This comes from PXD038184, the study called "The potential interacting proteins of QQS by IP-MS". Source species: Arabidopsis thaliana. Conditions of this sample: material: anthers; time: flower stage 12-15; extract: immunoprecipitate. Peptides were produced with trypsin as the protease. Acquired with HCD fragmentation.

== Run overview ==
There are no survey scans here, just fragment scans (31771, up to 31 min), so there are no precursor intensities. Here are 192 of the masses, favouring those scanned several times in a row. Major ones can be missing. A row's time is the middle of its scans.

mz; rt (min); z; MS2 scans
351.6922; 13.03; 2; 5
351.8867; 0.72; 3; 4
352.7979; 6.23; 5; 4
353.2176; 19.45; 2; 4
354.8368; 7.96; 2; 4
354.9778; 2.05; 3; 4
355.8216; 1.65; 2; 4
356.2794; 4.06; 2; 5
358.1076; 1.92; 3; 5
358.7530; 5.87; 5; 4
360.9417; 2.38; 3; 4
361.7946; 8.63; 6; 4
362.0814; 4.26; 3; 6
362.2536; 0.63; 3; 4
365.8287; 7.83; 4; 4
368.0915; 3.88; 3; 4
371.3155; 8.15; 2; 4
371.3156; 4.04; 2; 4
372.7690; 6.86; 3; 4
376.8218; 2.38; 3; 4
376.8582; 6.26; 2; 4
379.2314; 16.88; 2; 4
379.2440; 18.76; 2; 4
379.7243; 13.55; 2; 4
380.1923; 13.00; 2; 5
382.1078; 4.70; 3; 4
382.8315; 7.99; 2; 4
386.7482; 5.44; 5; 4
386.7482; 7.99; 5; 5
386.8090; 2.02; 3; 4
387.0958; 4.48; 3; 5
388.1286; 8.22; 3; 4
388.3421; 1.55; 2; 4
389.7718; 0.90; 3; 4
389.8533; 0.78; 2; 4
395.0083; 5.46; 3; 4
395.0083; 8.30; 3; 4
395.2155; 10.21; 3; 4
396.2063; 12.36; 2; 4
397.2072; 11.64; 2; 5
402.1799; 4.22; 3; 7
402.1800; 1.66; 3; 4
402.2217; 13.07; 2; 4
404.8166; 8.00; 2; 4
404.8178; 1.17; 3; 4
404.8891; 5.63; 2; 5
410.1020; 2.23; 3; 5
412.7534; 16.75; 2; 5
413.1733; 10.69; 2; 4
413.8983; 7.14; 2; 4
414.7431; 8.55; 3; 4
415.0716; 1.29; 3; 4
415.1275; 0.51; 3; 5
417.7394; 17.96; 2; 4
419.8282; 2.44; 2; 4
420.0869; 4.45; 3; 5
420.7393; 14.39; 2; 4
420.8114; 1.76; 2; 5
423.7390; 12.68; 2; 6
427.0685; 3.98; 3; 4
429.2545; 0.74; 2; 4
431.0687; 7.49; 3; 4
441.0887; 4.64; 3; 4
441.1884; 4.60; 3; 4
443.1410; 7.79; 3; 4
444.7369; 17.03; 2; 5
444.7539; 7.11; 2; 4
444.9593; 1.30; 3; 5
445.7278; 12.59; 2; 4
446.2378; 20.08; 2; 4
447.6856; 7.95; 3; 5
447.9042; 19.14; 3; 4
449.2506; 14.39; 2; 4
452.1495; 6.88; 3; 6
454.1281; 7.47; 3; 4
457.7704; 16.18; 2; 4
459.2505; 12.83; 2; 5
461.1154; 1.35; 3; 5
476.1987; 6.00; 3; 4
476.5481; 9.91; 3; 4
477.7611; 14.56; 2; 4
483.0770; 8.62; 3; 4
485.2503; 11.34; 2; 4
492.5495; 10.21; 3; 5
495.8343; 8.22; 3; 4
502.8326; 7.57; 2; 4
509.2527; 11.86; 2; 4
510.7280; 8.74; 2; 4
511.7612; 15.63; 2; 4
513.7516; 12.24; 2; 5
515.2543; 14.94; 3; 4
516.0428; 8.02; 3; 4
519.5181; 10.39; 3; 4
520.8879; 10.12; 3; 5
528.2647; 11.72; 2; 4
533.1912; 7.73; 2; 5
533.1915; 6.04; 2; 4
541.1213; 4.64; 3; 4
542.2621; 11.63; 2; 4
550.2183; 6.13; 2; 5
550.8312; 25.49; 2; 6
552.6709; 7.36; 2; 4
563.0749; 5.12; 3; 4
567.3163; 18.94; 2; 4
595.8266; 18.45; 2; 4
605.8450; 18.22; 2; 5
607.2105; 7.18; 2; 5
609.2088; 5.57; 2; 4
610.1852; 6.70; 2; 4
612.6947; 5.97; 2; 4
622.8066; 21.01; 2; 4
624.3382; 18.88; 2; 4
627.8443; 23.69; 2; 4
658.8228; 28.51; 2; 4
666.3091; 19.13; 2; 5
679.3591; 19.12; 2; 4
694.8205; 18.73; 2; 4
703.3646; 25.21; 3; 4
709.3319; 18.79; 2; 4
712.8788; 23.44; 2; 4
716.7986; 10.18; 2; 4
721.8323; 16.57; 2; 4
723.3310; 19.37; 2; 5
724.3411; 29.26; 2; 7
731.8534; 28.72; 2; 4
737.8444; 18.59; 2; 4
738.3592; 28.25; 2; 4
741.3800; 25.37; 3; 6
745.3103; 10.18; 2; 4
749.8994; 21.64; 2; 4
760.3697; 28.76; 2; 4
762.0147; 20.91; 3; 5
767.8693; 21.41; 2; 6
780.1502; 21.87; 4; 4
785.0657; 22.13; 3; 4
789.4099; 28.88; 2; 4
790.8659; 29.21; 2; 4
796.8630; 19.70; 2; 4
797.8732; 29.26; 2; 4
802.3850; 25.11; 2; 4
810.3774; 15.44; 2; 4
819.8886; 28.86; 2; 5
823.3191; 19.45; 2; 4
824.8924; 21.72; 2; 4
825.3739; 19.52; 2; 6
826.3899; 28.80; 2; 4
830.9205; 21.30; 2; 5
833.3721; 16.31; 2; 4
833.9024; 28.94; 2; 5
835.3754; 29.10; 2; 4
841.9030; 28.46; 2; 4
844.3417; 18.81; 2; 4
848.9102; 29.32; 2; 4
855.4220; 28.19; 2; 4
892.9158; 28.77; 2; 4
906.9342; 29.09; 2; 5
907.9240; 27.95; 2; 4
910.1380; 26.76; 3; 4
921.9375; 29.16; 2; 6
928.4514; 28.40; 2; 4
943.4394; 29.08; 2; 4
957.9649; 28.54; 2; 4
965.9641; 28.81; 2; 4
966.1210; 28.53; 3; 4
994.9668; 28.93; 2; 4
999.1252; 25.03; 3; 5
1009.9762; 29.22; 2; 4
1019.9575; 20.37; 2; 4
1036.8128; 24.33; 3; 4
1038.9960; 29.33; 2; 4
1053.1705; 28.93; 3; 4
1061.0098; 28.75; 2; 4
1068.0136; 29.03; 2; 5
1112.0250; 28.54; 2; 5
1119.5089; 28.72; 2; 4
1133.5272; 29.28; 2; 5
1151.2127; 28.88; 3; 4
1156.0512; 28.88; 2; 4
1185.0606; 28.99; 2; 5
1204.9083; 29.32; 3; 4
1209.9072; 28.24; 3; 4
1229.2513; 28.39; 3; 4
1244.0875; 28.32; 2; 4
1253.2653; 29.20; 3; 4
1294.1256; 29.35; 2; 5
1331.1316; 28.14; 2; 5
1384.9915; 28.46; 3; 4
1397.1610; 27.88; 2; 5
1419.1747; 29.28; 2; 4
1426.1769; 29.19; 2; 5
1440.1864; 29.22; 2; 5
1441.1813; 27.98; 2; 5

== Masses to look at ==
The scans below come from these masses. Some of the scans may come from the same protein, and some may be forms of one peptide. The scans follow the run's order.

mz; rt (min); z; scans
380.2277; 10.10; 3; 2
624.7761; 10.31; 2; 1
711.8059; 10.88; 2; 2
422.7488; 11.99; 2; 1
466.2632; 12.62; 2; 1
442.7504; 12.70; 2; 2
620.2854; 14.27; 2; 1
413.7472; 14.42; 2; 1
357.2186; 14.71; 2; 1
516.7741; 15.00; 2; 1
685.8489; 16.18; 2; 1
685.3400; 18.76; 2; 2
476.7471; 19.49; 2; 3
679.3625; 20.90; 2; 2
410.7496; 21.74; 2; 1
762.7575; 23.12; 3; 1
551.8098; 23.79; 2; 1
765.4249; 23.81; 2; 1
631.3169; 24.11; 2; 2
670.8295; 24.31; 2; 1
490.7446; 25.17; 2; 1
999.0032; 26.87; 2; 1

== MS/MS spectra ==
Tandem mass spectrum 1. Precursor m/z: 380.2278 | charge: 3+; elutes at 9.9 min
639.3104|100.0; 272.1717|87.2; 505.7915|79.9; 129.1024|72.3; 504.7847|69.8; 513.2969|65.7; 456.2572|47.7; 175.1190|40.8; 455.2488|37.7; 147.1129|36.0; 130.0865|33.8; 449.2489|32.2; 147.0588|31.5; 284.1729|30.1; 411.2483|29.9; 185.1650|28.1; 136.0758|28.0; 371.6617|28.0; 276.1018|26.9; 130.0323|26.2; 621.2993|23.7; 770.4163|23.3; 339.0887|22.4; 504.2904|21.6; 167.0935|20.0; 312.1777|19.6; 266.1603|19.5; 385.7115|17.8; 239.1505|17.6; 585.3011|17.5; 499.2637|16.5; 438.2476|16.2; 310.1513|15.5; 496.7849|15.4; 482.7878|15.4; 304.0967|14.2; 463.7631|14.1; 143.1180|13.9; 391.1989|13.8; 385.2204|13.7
Labelled peaks: y1-H2O (129.1024), y1-NH3 (130.0865), y1 (147.1129), a2 (185.1650), y6++ (385.7115), y7-NH3++ (455.2488), y7++ (463.7631), b8++ (496.7849), y8-H2O++ (504.2904), y8-NH3++ (504.7847), y8++ (513.2969), y6 (770.4163)
Leading candidate: LVRPTRPD[Carbamidomethyl]K
Est. probability: 0.70
Protein: Large ribosomal subunit protein eL15z (RPL15A, O23515) (or a close relative), if the peptide is right

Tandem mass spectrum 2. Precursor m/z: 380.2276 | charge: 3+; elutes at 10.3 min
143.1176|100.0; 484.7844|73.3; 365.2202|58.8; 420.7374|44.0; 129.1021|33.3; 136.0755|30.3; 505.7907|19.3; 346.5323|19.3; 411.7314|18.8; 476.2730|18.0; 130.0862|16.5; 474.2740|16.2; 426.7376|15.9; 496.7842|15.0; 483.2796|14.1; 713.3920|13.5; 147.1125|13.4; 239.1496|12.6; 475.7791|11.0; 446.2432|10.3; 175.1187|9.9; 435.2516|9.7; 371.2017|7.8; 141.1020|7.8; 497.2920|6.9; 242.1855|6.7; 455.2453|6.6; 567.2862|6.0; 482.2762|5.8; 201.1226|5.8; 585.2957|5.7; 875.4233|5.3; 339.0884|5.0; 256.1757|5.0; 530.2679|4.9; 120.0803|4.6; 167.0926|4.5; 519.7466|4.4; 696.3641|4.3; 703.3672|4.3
Labelled peaks: y1-H2O (129.1021), y1-NH3 (130.0862), a1 (143.1176), y1 (147.1125), a2 (242.1855), int. VR (256.1757), y7-NH3++ (426.7376), y7++ (435.2516), y8-H2O++ (475.7791), y8-NH3++ (476.2730), y8++ (484.7844), b8++ (496.7842), int. PTRPD (567.2862), y6-NH3 (696.3641), y6 (713.3920)
Leading candidate: [Carbamidomethyl]-LVRPTRPDK
Est. probability: 0.85
Protein: Large ribosomal subunit protein eL15z (RPL15A, O23515) (or a close relative)

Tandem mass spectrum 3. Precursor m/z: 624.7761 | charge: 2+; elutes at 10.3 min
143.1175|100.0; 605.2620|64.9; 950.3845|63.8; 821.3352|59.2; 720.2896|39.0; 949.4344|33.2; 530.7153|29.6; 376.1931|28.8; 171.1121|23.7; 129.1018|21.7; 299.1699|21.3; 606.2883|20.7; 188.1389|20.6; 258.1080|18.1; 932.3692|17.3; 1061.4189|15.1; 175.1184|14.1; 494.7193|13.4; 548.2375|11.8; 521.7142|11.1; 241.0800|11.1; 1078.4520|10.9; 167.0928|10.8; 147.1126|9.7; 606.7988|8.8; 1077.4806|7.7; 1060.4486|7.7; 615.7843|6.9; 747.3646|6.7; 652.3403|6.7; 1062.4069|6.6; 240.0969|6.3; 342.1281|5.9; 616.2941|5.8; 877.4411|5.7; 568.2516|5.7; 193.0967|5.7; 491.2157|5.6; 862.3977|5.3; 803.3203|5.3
Labelled peaks: a2 (143.1175), b2 (171.1121), y1 (175.1184), int. QE-H2O (240.0969), int. QE (258.1080), b3 (299.1699), y3 (376.1931), y4 (491.2157), y10-H2O++ (530.7153), y5 (548.2375), y6 (605.2620), y7 (720.2896), y8-H2O (803.3203), y8 (821.3352), y9-H2O (932.3692), y9 (950.3845), y10-NH3 (1061.4189)
Leading candidate: GLQETDGGDSNR
Est. probability: 0.99
Protein: Beta-D-xylosidase 4 (BXL4, Q9FLG1)

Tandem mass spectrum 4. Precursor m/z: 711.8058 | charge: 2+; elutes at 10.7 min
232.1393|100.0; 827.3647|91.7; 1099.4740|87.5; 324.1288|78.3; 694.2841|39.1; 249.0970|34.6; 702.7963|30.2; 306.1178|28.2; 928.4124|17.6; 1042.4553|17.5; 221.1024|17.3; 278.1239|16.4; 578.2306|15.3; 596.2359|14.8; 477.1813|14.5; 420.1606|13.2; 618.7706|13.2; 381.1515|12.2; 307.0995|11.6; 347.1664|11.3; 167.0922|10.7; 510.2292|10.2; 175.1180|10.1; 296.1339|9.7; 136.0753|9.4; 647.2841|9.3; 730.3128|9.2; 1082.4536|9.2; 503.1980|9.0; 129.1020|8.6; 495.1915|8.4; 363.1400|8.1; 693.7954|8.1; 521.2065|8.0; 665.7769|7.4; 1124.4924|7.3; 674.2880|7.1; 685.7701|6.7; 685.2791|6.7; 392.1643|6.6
Labelled peaks: Y immonium (136.0753), y1 (175.1180), y2 (232.1393), a2 (296.1339), b2-H2O (306.1178), b2 (324.1288), y3 (347.1664), b3-H2O (363.1400), b3 (381.1515), b4-H2O (477.1813), b4 (495.1915), y4 (510.2292), b5-H2O (578.2306), b5 (596.2359), y11++ (618.7706), parent-H2O++ (702.7963), y6 (730.3128), y7 (827.3647), y8 (928.4124), y9 (1042.4553), y10-NH3 (1082.4536), y10 (1099.4740)
Leading candidate: [Carbamidomethyl]-EHGNTPGYYDGR
Est. probability: 0.70
Protein: Ribulose bisphosphate carboxylase small subunit 2B, chloroplastic (RBCS-2B, P10797) (or a close relative), if the peptide is right

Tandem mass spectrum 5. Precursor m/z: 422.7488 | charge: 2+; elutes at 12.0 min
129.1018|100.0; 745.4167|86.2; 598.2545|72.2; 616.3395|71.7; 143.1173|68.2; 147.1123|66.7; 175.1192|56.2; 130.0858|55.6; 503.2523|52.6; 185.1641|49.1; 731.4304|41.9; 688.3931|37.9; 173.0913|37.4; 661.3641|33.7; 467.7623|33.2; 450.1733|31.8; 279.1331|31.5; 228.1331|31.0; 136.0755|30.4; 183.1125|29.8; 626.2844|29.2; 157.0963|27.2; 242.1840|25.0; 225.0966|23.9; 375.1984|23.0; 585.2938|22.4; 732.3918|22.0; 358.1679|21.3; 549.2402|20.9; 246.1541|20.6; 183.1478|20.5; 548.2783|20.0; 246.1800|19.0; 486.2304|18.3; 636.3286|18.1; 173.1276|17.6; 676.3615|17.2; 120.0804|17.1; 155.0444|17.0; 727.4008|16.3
Labelled peaks: a2 (129.1018), y1-NH3 (130.0858), y1 (147.1123), b2 (157.0963), y2-H2O (242.1840), b4 (358.1679), b6 (585.2938), y6 (688.3931), y7-H2O (727.4008), y7 (745.4167)
Leading candidate: VGSNVQLK
Est. probability: 0.99
Protein: Glucose-1-phosphate adenylyltransferase large subunit 1, chloroplastic (ADG2, P55229)

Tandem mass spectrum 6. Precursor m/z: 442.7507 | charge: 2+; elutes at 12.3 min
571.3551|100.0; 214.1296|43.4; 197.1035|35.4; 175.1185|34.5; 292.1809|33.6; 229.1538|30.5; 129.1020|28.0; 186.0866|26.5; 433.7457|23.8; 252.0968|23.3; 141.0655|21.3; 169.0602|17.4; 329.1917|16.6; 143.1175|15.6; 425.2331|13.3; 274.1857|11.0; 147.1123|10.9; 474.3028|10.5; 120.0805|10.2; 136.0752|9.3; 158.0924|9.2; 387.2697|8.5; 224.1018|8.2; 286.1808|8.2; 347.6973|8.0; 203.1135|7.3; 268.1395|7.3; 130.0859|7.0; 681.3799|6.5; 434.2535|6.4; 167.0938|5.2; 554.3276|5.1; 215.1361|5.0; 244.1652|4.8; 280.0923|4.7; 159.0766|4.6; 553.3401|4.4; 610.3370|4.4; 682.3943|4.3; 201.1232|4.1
Labelled peaks: a1 (158.0924), y1 (175.1185), b1 (186.0866), y2 (274.1857), y5++ (286.1808), y3 (387.2697), parent-H2O++ (433.7457), y4 (474.3028), y5-H2O (553.3401), y5-NH3 (554.3276), y5 (571.3551)
Leading candidate: [Carbamidomethyl]-QQPSIVR
Est. probability: 0.90
Protein: Large ribosomal subunit protein eL15z (RPL15A, O23515) (or a close relative)

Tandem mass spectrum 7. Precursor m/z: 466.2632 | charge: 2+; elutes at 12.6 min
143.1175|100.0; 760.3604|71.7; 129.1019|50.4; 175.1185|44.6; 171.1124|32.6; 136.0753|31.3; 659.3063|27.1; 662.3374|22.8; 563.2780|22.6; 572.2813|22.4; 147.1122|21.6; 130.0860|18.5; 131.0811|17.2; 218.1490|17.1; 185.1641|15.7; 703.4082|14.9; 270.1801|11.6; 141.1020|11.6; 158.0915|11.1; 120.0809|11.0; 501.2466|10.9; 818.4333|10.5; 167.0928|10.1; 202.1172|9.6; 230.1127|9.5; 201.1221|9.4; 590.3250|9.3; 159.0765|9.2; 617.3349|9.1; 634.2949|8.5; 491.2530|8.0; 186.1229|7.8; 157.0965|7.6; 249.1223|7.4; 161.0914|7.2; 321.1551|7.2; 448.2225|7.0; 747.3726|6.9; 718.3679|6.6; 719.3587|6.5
Labelled peaks: y1-H2O (129.1019), y1-NH3 (130.0860), a2 (143.1175), y1 (147.1122), b2 (171.1124), y2-H2O (186.1229), y6-NH3++ (230.1127), b3 (270.1801), y7 (563.2780), y8 (662.3374), y10 (818.4333)
Leading candidate: LGVVSSAGGGK
Est. probability: 0.99
Protein: Dipeptidyl peptidase IV-like protein (MOP9.8, Q9FNF6)

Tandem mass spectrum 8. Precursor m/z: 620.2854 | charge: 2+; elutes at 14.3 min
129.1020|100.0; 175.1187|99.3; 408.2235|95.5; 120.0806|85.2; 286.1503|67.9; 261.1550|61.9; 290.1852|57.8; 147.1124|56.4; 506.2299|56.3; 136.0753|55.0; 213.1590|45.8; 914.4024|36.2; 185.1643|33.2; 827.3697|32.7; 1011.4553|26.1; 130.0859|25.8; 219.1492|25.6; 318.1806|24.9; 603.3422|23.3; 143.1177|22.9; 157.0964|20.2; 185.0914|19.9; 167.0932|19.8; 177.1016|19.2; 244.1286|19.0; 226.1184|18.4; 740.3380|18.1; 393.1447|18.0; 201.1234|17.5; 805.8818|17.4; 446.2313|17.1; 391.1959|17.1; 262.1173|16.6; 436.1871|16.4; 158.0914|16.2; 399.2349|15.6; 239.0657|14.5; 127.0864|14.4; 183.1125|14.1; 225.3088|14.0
Labelled peaks: F immonium (120.0806), y1-H2O (129.1020), y1-NH3 (130.0859), y1 (147.1124), a2 (201.1234), y10++ (506.2299), y7 (740.3380), y8 (827.3697), y9 (914.4024), y10 (1011.4553)
Leading candidate: LDPSSGC[Propionamide]GFASK
Est. probability: 0.35
Protein: Probable xyloglucan endotransglucosylase/hydrolase protein 7 (XTH7, Q8LER3), if the peptide is right

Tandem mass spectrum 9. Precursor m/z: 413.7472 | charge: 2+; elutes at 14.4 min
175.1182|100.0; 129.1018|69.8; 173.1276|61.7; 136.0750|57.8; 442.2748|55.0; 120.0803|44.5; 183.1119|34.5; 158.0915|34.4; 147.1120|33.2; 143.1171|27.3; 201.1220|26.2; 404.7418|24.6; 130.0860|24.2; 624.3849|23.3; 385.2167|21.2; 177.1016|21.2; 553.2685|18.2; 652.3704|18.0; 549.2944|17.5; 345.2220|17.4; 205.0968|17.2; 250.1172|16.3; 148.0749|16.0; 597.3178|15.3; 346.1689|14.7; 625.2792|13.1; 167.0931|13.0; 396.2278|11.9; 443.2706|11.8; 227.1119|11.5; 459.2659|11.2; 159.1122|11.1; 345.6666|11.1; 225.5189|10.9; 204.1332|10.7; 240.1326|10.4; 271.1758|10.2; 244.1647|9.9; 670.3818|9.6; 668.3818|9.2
Labelled peaks: y1-NH3 (158.0915), y1 (175.1182), a2 (201.1220), y2-NH3 (271.1758), y3 (345.2220), b3 (385.2167), parent-H2O++ (404.7418), y4 (442.2748), b6 (652.3704), y6-NH3 (668.3818)
Leading candidate: [Formyl]-ISRPGLR
Est. probability: 0.90
Protein: Small ribosomal subunit protein uS8c (rps8, P56801)

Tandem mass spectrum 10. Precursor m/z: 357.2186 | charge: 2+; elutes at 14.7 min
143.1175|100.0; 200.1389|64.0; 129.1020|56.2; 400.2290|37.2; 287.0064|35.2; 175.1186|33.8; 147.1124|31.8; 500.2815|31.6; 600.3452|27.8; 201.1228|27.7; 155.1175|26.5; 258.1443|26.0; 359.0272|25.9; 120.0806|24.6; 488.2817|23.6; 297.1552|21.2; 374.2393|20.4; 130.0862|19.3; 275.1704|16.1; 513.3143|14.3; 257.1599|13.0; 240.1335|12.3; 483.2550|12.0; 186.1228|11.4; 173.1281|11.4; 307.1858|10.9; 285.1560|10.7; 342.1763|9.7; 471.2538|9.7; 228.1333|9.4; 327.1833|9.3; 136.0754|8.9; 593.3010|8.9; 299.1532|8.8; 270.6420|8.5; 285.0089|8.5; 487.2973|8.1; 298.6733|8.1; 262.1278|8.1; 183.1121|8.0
Labelled peaks: nothing assigned
Leading candidate: unknown

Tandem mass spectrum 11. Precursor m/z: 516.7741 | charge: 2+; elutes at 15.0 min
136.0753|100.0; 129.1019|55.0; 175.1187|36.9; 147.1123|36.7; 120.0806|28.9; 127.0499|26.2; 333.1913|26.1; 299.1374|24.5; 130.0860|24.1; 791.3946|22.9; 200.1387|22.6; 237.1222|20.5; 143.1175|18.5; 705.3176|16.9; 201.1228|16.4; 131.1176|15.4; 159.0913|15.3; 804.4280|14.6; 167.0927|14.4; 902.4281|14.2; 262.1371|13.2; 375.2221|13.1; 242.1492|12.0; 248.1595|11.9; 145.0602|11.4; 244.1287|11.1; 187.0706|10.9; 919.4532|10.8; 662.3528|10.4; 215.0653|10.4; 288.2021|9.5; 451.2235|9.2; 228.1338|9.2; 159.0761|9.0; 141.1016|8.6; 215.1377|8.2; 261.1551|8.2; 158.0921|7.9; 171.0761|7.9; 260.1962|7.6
Labelled peaks: y1-H2O (129.1019), y1-NH3 (130.0860), y1 (147.1123), b2 (242.1492), y2-H2O (244.1287), y2 (262.1371), y3 (375.2221), y7-H2O++ (451.2235), y5 (662.3528), y6 (791.3946), y7-NH3 (902.4281), y7 (919.4532)
Leading candidate: IQEC[Propionamide]IIDK
Est. probability: 0.75
Protein: Glucose-1-phosphate adenylyltransferase large subunit 1, chloroplastic (ADG2, P55229), if the peptide is right

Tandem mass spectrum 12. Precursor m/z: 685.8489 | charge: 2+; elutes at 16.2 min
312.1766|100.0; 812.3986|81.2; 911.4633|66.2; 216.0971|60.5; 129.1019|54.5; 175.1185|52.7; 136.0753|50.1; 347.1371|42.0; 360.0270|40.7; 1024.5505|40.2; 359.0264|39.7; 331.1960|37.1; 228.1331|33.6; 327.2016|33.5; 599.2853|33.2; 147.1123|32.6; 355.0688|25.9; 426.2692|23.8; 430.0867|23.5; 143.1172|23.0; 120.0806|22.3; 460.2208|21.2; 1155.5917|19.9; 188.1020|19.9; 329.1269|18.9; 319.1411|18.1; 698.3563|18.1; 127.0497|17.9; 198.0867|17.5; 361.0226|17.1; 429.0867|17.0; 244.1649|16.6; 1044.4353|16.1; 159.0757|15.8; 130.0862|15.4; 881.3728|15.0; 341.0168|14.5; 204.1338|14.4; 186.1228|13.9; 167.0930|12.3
Labelled peaks: y1 (175.1185), a2 (188.1020), b2-H2O (198.0867), b2 (216.0971), y2 (312.1766), a3 (319.1411), int. LVN (327.2016), b3-H2O (329.1269), b3 (347.1371), int. LVNV (426.2692), b4 (460.2208), y5 (599.2853), y6 (698.3563), y7 (812.3986), y8 (911.4633), y9 (1024.5505), y10 (1155.5917)
Leading candidate: NTMLVNVTADHR
Est. probability: 0.99
Protein: Dihydrolipoyllysine-residue acetyltransferase component 4 of pyruvate dehydrogenase complex, chloroplastic (LTA2, Q9SQI8)

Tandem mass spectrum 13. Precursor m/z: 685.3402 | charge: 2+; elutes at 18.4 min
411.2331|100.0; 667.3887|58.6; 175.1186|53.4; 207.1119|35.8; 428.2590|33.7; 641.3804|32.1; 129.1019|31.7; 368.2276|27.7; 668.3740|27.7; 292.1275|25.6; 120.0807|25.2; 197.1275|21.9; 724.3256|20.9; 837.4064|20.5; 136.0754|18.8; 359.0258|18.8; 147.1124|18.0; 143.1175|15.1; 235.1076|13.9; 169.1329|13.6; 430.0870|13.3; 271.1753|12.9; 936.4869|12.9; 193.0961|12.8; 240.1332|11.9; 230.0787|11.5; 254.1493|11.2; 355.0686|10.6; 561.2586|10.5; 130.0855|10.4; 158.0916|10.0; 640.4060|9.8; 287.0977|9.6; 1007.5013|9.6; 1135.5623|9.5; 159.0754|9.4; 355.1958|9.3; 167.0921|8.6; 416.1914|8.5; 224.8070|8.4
Labelled peaks: F immonium (120.0807), y1-H2O (129.1019), y1-NH3 (130.0855), Y immonium (136.0754), y1 (147.1124), a2 (207.1119), b2 (235.1076), b3 (292.1275), b5-H2O (416.1914), y4 (561.2586), y5 (724.3256), y6 (837.4064), y7 (936.4869), y8 (1007.5013), y10 (1135.5623)
Leading candidate: SFGAAVIYNNE[Carbamidomethyl]K
Est. probability: 0.70
Protein: Aquaporin PIP2-7 (PIP2-7, P93004) (or a close relative), if the peptide is right

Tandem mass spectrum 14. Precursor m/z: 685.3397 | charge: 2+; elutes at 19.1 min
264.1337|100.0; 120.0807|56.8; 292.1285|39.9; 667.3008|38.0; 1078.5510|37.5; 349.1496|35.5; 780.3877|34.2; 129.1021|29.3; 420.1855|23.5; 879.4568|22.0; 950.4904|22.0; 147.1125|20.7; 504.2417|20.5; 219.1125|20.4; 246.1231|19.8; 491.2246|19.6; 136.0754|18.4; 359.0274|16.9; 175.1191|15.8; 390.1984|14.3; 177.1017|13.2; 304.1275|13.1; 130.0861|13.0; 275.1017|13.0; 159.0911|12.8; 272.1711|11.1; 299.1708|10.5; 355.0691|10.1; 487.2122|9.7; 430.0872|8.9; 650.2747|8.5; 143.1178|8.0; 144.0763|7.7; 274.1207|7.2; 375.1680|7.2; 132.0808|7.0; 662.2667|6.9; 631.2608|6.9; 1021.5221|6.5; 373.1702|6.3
Labelled peaks: F immonium (120.0807), y1-H2O (129.1021), y1-NH3 (130.0861), Y immonium (136.0754), y1 (147.1125), a2 (264.1337), b2-H2O (274.1207), b2 (292.1285), int. GAAV (299.1708), b3 (349.1496), y3-NH3 (373.1702), y3 (390.1984), b4 (420.1855), y4-NH3 (487.2122), b5 (491.2246), y4 (504.2417), y5-NH3 (650.2747), y5 (667.3008), y6 (780.3877), y7 (879.4568), y8 (950.4904), y9 (1021.5221), y10 (1078.5510)
Leading candidate: [Carbamidomethyl]-SFGAAVIYNNEK
Est. probability: 0.70
Protein: Aquaporin PIP2-7 (PIP2-7, P93004) (or a close relative), if the peptide is right

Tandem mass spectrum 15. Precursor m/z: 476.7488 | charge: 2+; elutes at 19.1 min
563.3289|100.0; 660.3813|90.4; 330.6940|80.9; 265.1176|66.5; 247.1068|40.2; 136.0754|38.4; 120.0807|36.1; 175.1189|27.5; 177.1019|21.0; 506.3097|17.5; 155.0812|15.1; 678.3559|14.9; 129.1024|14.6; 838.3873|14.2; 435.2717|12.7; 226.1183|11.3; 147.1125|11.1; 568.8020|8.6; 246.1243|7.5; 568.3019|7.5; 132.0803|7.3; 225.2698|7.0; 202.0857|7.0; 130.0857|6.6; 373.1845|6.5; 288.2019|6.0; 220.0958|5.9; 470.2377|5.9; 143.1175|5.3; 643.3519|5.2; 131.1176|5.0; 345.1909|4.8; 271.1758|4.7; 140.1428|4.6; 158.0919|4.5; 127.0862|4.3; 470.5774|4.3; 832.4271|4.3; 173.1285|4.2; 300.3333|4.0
Labelled peaks: F immonium (120.0807), int. PG-CO (127.0862), Y immonium (136.0754), int. PG (155.0812), y1-NH3 (158.0919), y1 (175.1189), int. PGA (226.1183), a2 (265.1176), y2-NH3 (271.1758), y2 (288.2019), y6++ (330.6940), int. PGAF (373.1845), y3 (435.2717), y4 (506.3097), y5 (563.3289), y6-NH3 (643.3519), y6 (660.3813)
Leading candidate: EYPGAFIR
Est. probability: 0.99
Protein: Ribulose bisphosphate carboxylase small subunit 2B, chloroplastic (RBCS-2B, P10797) (or a close relative)

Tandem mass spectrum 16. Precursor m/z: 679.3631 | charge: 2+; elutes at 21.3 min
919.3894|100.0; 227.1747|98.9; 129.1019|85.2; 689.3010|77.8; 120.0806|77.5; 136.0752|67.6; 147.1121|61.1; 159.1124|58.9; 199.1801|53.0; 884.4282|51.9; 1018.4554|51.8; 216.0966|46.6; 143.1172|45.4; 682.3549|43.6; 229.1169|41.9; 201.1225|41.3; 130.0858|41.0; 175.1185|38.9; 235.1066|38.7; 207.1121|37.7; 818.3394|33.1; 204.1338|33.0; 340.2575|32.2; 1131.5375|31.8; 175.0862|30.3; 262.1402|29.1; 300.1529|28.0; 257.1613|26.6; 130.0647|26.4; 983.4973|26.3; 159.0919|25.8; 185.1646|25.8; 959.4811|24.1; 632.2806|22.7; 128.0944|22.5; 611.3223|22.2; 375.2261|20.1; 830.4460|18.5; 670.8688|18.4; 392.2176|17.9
Labelled peaks: y1 (175.1185), a2 (199.1801), b2 (227.1747), b3 (340.2575), y5 (632.2806), y6 (689.3010), y7 (818.3394), y8 (919.3894), y9 (1018.4554), y10 (1131.5375)
Leading candidate: LLLVTEGPEGC[Propionamide]R
Est. probability: 0.70
Protein: Probable fructokinase-6, chloroplastic (At1g66430, Q9C524), if the peptide is right

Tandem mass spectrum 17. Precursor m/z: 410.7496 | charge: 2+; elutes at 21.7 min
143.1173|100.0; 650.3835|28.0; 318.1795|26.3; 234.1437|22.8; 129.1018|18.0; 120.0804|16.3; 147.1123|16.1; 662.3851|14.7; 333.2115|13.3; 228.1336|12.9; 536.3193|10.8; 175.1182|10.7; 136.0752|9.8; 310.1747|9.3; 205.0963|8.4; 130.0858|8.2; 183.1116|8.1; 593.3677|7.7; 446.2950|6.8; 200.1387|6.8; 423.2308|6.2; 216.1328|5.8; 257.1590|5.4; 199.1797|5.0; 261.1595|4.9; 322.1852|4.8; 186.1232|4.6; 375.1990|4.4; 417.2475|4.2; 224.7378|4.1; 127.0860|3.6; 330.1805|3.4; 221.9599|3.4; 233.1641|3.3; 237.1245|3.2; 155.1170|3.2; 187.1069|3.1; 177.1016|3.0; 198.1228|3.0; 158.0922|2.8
Labelled peaks: F immonium (120.0804), y1-H2O (129.1018), y1-NH3 (130.0858), a1 (143.1173), y1 (147.1123), int. GF-CO (177.1016), int. VS (187.1069), a2 (200.1387), int. GF (205.0963), y2-H2O (216.1328), b2 (228.1336), int. FL-CO (233.1641), y2 (234.1437), int. FL (261.1595), int. GFL (318.1795), y3 (333.2115), b3 (375.1990), int. GFLV (417.2475), y4 (446.2950), y5 (593.3677), y6 (650.3835)
Leading candidate: [Carbamidomethyl]-IGFLVSK
Est. probability: 0.90
Protein: Beta-D-xylosidase 4 (BXL4, Q9FLG1)

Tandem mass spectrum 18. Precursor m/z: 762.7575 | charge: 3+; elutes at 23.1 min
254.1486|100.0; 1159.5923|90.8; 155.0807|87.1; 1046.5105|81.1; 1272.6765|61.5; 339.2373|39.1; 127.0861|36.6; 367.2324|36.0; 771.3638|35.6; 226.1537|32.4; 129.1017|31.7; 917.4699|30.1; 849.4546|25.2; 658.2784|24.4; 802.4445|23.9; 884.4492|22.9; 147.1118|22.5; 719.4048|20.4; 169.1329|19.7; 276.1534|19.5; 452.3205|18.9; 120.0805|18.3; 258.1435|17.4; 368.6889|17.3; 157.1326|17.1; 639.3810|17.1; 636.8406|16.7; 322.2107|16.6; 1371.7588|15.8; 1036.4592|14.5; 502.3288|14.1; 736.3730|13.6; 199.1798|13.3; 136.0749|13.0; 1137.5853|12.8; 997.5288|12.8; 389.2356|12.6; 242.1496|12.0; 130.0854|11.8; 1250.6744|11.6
Labelled peaks: y1-H2O (129.1017), y1-NH3 (130.0854), y1 (147.1118), b6++ (368.6889), y13++ (719.4048), b6 (736.3730), b7 (849.4546)
Leading candidate: DRVDLHLPGQQQELVIQVAK
Est. probability: 0.60
Protein: Beta-D-xylosidase 4 (BXL4, Q9FLG1), if the peptide is right

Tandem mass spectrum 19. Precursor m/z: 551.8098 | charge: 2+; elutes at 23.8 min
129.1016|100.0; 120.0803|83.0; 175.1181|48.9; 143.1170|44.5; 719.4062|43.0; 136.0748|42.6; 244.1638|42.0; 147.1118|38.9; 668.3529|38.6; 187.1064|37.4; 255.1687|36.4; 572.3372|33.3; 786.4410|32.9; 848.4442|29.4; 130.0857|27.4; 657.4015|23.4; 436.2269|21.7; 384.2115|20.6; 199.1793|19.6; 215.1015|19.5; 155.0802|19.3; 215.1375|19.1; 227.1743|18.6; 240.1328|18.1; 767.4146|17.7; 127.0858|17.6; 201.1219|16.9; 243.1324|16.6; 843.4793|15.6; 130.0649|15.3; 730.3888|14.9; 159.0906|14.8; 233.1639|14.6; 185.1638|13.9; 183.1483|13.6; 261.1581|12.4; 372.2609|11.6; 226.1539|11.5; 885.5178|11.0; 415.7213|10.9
Labelled peaks: F immonium (120.0803), y1-H2O (129.1016), y1-NH3 (130.0857), y1 (147.1118), y2-H2O (226.1539), a2 (227.1743), y2 (244.1638), b2 (255.1687), y3 (372.2609), b3 (384.2115), y7-H2O++ (415.7213), y5 (572.3372), y6 (719.4062), y7 (848.4442)
Leading candidate: [Formyl]-IIEFAEKPK
Est. probability: 0.85
Protein: Glucose-1-phosphate adenylyltransferase small subunit, chloroplastic (APS1, P55228)

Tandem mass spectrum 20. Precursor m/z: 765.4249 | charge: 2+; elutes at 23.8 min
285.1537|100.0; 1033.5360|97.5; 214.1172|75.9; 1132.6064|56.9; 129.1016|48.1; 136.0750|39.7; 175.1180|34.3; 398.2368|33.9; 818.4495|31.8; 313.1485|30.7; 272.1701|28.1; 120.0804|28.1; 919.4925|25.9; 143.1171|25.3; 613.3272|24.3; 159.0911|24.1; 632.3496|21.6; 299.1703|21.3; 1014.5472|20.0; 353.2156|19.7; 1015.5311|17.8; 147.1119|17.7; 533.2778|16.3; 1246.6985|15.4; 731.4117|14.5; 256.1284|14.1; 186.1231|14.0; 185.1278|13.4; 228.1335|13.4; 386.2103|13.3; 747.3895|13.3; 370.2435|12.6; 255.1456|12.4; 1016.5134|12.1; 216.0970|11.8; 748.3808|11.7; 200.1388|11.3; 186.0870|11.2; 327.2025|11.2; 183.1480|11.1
Labelled peaks: F immonium (120.0804), y1 (175.1180), int. AL (185.1278), int. NA (186.0870), a2 (186.1231), b2 (214.1172), int. NT (216.0970), y2-NH3 (255.1456), y2 (272.1701), b3 (285.1537), int. NAL (299.1703), int. LVN (327.2025), a4 (370.2435), y3 (386.2103), b4 (398.2368), y4 (533.2778), y5 (632.3496), y6 (731.4117), y7 (818.4495), y8 (919.4925), y9-H2O (1015.5311), y9-NH3 (1016.5134), y9 (1033.5360), y10 (1132.6064)
Leading candidate: VNALVNTSVVFNPR
Est. probability: 0.99
Protein: soluble epoxide hydrolase (At4g02340, A0A178V3C7)

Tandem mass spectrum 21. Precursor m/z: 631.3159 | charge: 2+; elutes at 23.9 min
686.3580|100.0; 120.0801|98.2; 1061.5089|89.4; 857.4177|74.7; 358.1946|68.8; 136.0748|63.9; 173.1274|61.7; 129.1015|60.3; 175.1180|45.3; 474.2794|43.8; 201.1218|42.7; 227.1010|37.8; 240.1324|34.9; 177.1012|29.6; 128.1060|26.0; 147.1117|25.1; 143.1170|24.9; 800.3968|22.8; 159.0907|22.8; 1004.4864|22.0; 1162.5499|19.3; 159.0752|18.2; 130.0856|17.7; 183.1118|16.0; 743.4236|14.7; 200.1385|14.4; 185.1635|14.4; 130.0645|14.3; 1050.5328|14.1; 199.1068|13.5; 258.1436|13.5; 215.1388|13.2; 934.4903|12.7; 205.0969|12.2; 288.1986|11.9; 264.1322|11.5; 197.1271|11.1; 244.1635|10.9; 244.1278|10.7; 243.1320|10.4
Labelled peaks: F immonium (120.0801), int. TG (159.0752), W immonium (159.0907), a2 (173.1274), y1 (175.1180), int. GF-CO (177.1012), b2-H2O (183.1118), b2 (201.1218), int. GF (205.0969), b3-H2O (240.1324), b3 (258.1436), y2 (288.1986), y3 (474.2794), y5 (686.3580), y6 (800.3968), y7 (857.4177), y8 (1004.4864), y9 (1061.5089), y10 (1162.5499)
Leading candidate: VTGFGNPDWLR
Est. probability: 0.90
Protein: Amidase 1 (AMI1, Q9FR37)

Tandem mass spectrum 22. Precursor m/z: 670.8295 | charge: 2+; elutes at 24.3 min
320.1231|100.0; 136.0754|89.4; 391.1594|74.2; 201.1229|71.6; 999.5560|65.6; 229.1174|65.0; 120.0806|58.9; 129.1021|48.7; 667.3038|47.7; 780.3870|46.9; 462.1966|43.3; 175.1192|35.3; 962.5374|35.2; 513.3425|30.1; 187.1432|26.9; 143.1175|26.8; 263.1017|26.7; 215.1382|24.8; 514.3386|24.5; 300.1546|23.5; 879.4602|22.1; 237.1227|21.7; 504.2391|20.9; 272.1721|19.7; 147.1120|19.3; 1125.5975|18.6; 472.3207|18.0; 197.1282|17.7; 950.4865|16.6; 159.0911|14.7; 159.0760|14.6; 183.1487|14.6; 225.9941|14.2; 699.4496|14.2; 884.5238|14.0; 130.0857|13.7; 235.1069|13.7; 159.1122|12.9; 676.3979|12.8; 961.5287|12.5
Labelled peaks: F immonium (120.0806), y1-H2O (129.1021), y1-NH3 (130.0857), Y immonium (136.0754), y1 (147.1120), a2 (235.1069), b2 (263.1017), b3 (320.1231), b4 (391.1594), b5 (462.1966), y4 (504.2391), y5 (667.3038), y6 (780.3870), y7 (879.4602), y8 (950.4865)
Leading candidate: [Formyl]-SFGAAVIYNNEK
Est. probability: 0.90
Protein: Aquaporin PIP2-7 (PIP2-7, P93004) (or a close relative)

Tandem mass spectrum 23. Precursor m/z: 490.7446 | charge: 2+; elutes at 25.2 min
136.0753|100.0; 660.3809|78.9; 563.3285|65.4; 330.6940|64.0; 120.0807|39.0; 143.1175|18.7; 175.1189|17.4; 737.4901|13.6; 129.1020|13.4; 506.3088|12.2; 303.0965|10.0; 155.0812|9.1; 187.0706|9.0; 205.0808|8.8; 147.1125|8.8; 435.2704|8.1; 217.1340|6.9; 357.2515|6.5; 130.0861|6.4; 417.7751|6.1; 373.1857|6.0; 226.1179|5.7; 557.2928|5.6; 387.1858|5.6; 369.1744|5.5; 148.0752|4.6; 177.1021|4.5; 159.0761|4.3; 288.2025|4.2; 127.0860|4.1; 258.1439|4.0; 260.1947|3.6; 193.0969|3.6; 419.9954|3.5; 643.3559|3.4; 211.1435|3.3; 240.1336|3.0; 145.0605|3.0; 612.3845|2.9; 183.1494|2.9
Compared with scan 15, the neutral mass is about 27.99 Da heavier. Recurring here: scan 15's y1, y2, y3, y4, y5, y6 and y6++.
Labelled peaks: F immonium (120.0807), int. PG-CO (127.0860), Y immonium (136.0753), int. PG (155.0812), y1 (175.1189), int. PGA (226.1179), y2 (288.2025), b2-H2O (303.0965), y6++ (330.6940), int. PGAF (373.1857), y3 (435.2704), y4 (506.3088), y5 (563.3285), y6-NH3 (643.3559), y6 (660.3809)
Leading candidate: [Formyl]-EYPGAFIR
Est. probability: 0.80
Protein: Ribulose bisphosphate carboxylase small subunit 2B, chloroplastic (RBCS-2B, P10797) (or a close relative), if the peptide is right

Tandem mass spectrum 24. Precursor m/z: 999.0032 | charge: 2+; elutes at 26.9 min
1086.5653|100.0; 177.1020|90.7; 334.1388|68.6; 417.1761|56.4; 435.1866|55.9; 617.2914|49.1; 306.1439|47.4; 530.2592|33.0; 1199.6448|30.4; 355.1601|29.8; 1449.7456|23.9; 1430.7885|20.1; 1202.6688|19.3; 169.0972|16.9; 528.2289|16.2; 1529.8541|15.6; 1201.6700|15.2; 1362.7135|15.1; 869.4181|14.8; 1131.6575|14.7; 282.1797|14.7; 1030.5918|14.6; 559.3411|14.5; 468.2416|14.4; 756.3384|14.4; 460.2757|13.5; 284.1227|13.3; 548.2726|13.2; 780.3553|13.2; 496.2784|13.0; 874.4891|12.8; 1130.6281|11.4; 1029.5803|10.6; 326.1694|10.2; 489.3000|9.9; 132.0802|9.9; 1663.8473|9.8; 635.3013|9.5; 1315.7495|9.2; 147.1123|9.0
Labelled peaks: y1 (147.1123), a1 (177.1020), a2 (306.1439), int. LPD (326.1694), b2 (334.1388), b3-H2O (417.1761), b3 (435.1866), y4 (460.2757), int. PDLSD (528.2289), b4-H2O (530.2592), b4 (548.2726), y5 (559.3411), b5-H2O (617.2914), b5 (635.3013), b6-H2O (780.3553), y8 (874.4891), y10 (1086.5653), y11 (1199.6448), y12 (1362.7135), y13 (1449.7456)
Leading candidate: [Carbamidomethyl]-FETLSYLPDLSDVELAK
Est. probability: 0.35
Not ruled out: FE[Carbamidomethyl]TLSYLPDLSDVELAK (0.05)
Protein: Ribulose bisphosphate carboxylase small subunit 2B, chloroplastic (RBCS-2B, P10797) (or a close relative), if the peptide is right

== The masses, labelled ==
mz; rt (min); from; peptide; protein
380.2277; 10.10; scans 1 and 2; [Carbamidomethyl]-LVRPTRPDK; RPL15A (or a close relative)
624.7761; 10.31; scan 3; GLQETDGGDSNR; BXL4
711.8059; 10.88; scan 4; [Carbamidomethyl]-EHGNTPGYYDGR (uncertain); RBCS-2B (or a close relative), if the peptide is right
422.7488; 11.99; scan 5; VGSNVQLK; ADG2
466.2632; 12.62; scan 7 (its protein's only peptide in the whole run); LGVVSSAGGGK; MOP9.8 (rests on one peptide)
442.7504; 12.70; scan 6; [Carbamidomethyl]-QQPSIVR; RPL15A (or a close relative)
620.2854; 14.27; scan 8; LDPSSGC[Propionamide]GFASK (only a guess); XTH7, if the peptide is right
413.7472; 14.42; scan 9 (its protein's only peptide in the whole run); [Formyl]-ISRPGLR; rps8 (rests on one peptide)
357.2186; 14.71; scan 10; no label; -
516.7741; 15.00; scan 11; IQEC[Propionamide]IIDK (uncertain); ADG2, if the peptide is right
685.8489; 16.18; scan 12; NTMLVNVTADHR; LTA2
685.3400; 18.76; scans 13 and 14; SFGAAVIYNNE[Carbamidomethyl]K (uncertain); PIP2-7 (or a close relative), if the peptide is right
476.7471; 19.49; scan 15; EYPGAFIR; RBCS-2B (or a close relative)
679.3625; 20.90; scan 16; LLLVTEGPEGC[Propionamide]R (uncertain); At1g66430, if the peptide is right
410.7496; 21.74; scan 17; [Carbamidomethyl]-IGFLVSK; BXL4
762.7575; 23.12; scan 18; DRVDLHLPGQQQELVIQVAK (uncertain); BXL4, if the peptide is right
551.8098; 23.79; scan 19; [Formyl]-IIEFAEKPK; APS1
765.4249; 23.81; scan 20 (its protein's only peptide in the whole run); VNALVNTSVVFNPR; soluble epoxide hydrolase (A0A178V3C7) (rests on one peptide)
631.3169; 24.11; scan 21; VTGFGNPDWLR; AMI1
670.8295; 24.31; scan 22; [Formyl]-SFGAAVIYNNEK; PIP2-7 (or a close relative)
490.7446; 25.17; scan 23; [Formyl]-EYPGAFIR (uncertain); RBCS-2B (or a close relative), if the peptide is right
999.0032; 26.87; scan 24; [Carbamidomethyl]-FETLSYLPDLSDVELAK (only a guess); RBCS-2B (or a close relative), if the peptide is right

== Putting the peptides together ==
- Scans 2 and 6: 2 peptides of Large ribosomal subunit protein eL15z (RPL15A, O23515). These scans cover residues 32-47 of its 204 residues. Each could also come from a close relative. Scan 1 may belong here too.
- Scans 3 and 17: 2 peptides of Beta-D-xylosidase 4 (BXL4, Q9FLG1). These scans cover residues 83-89 and 206-217 of its 784 residues. Scan 18 may belong here too.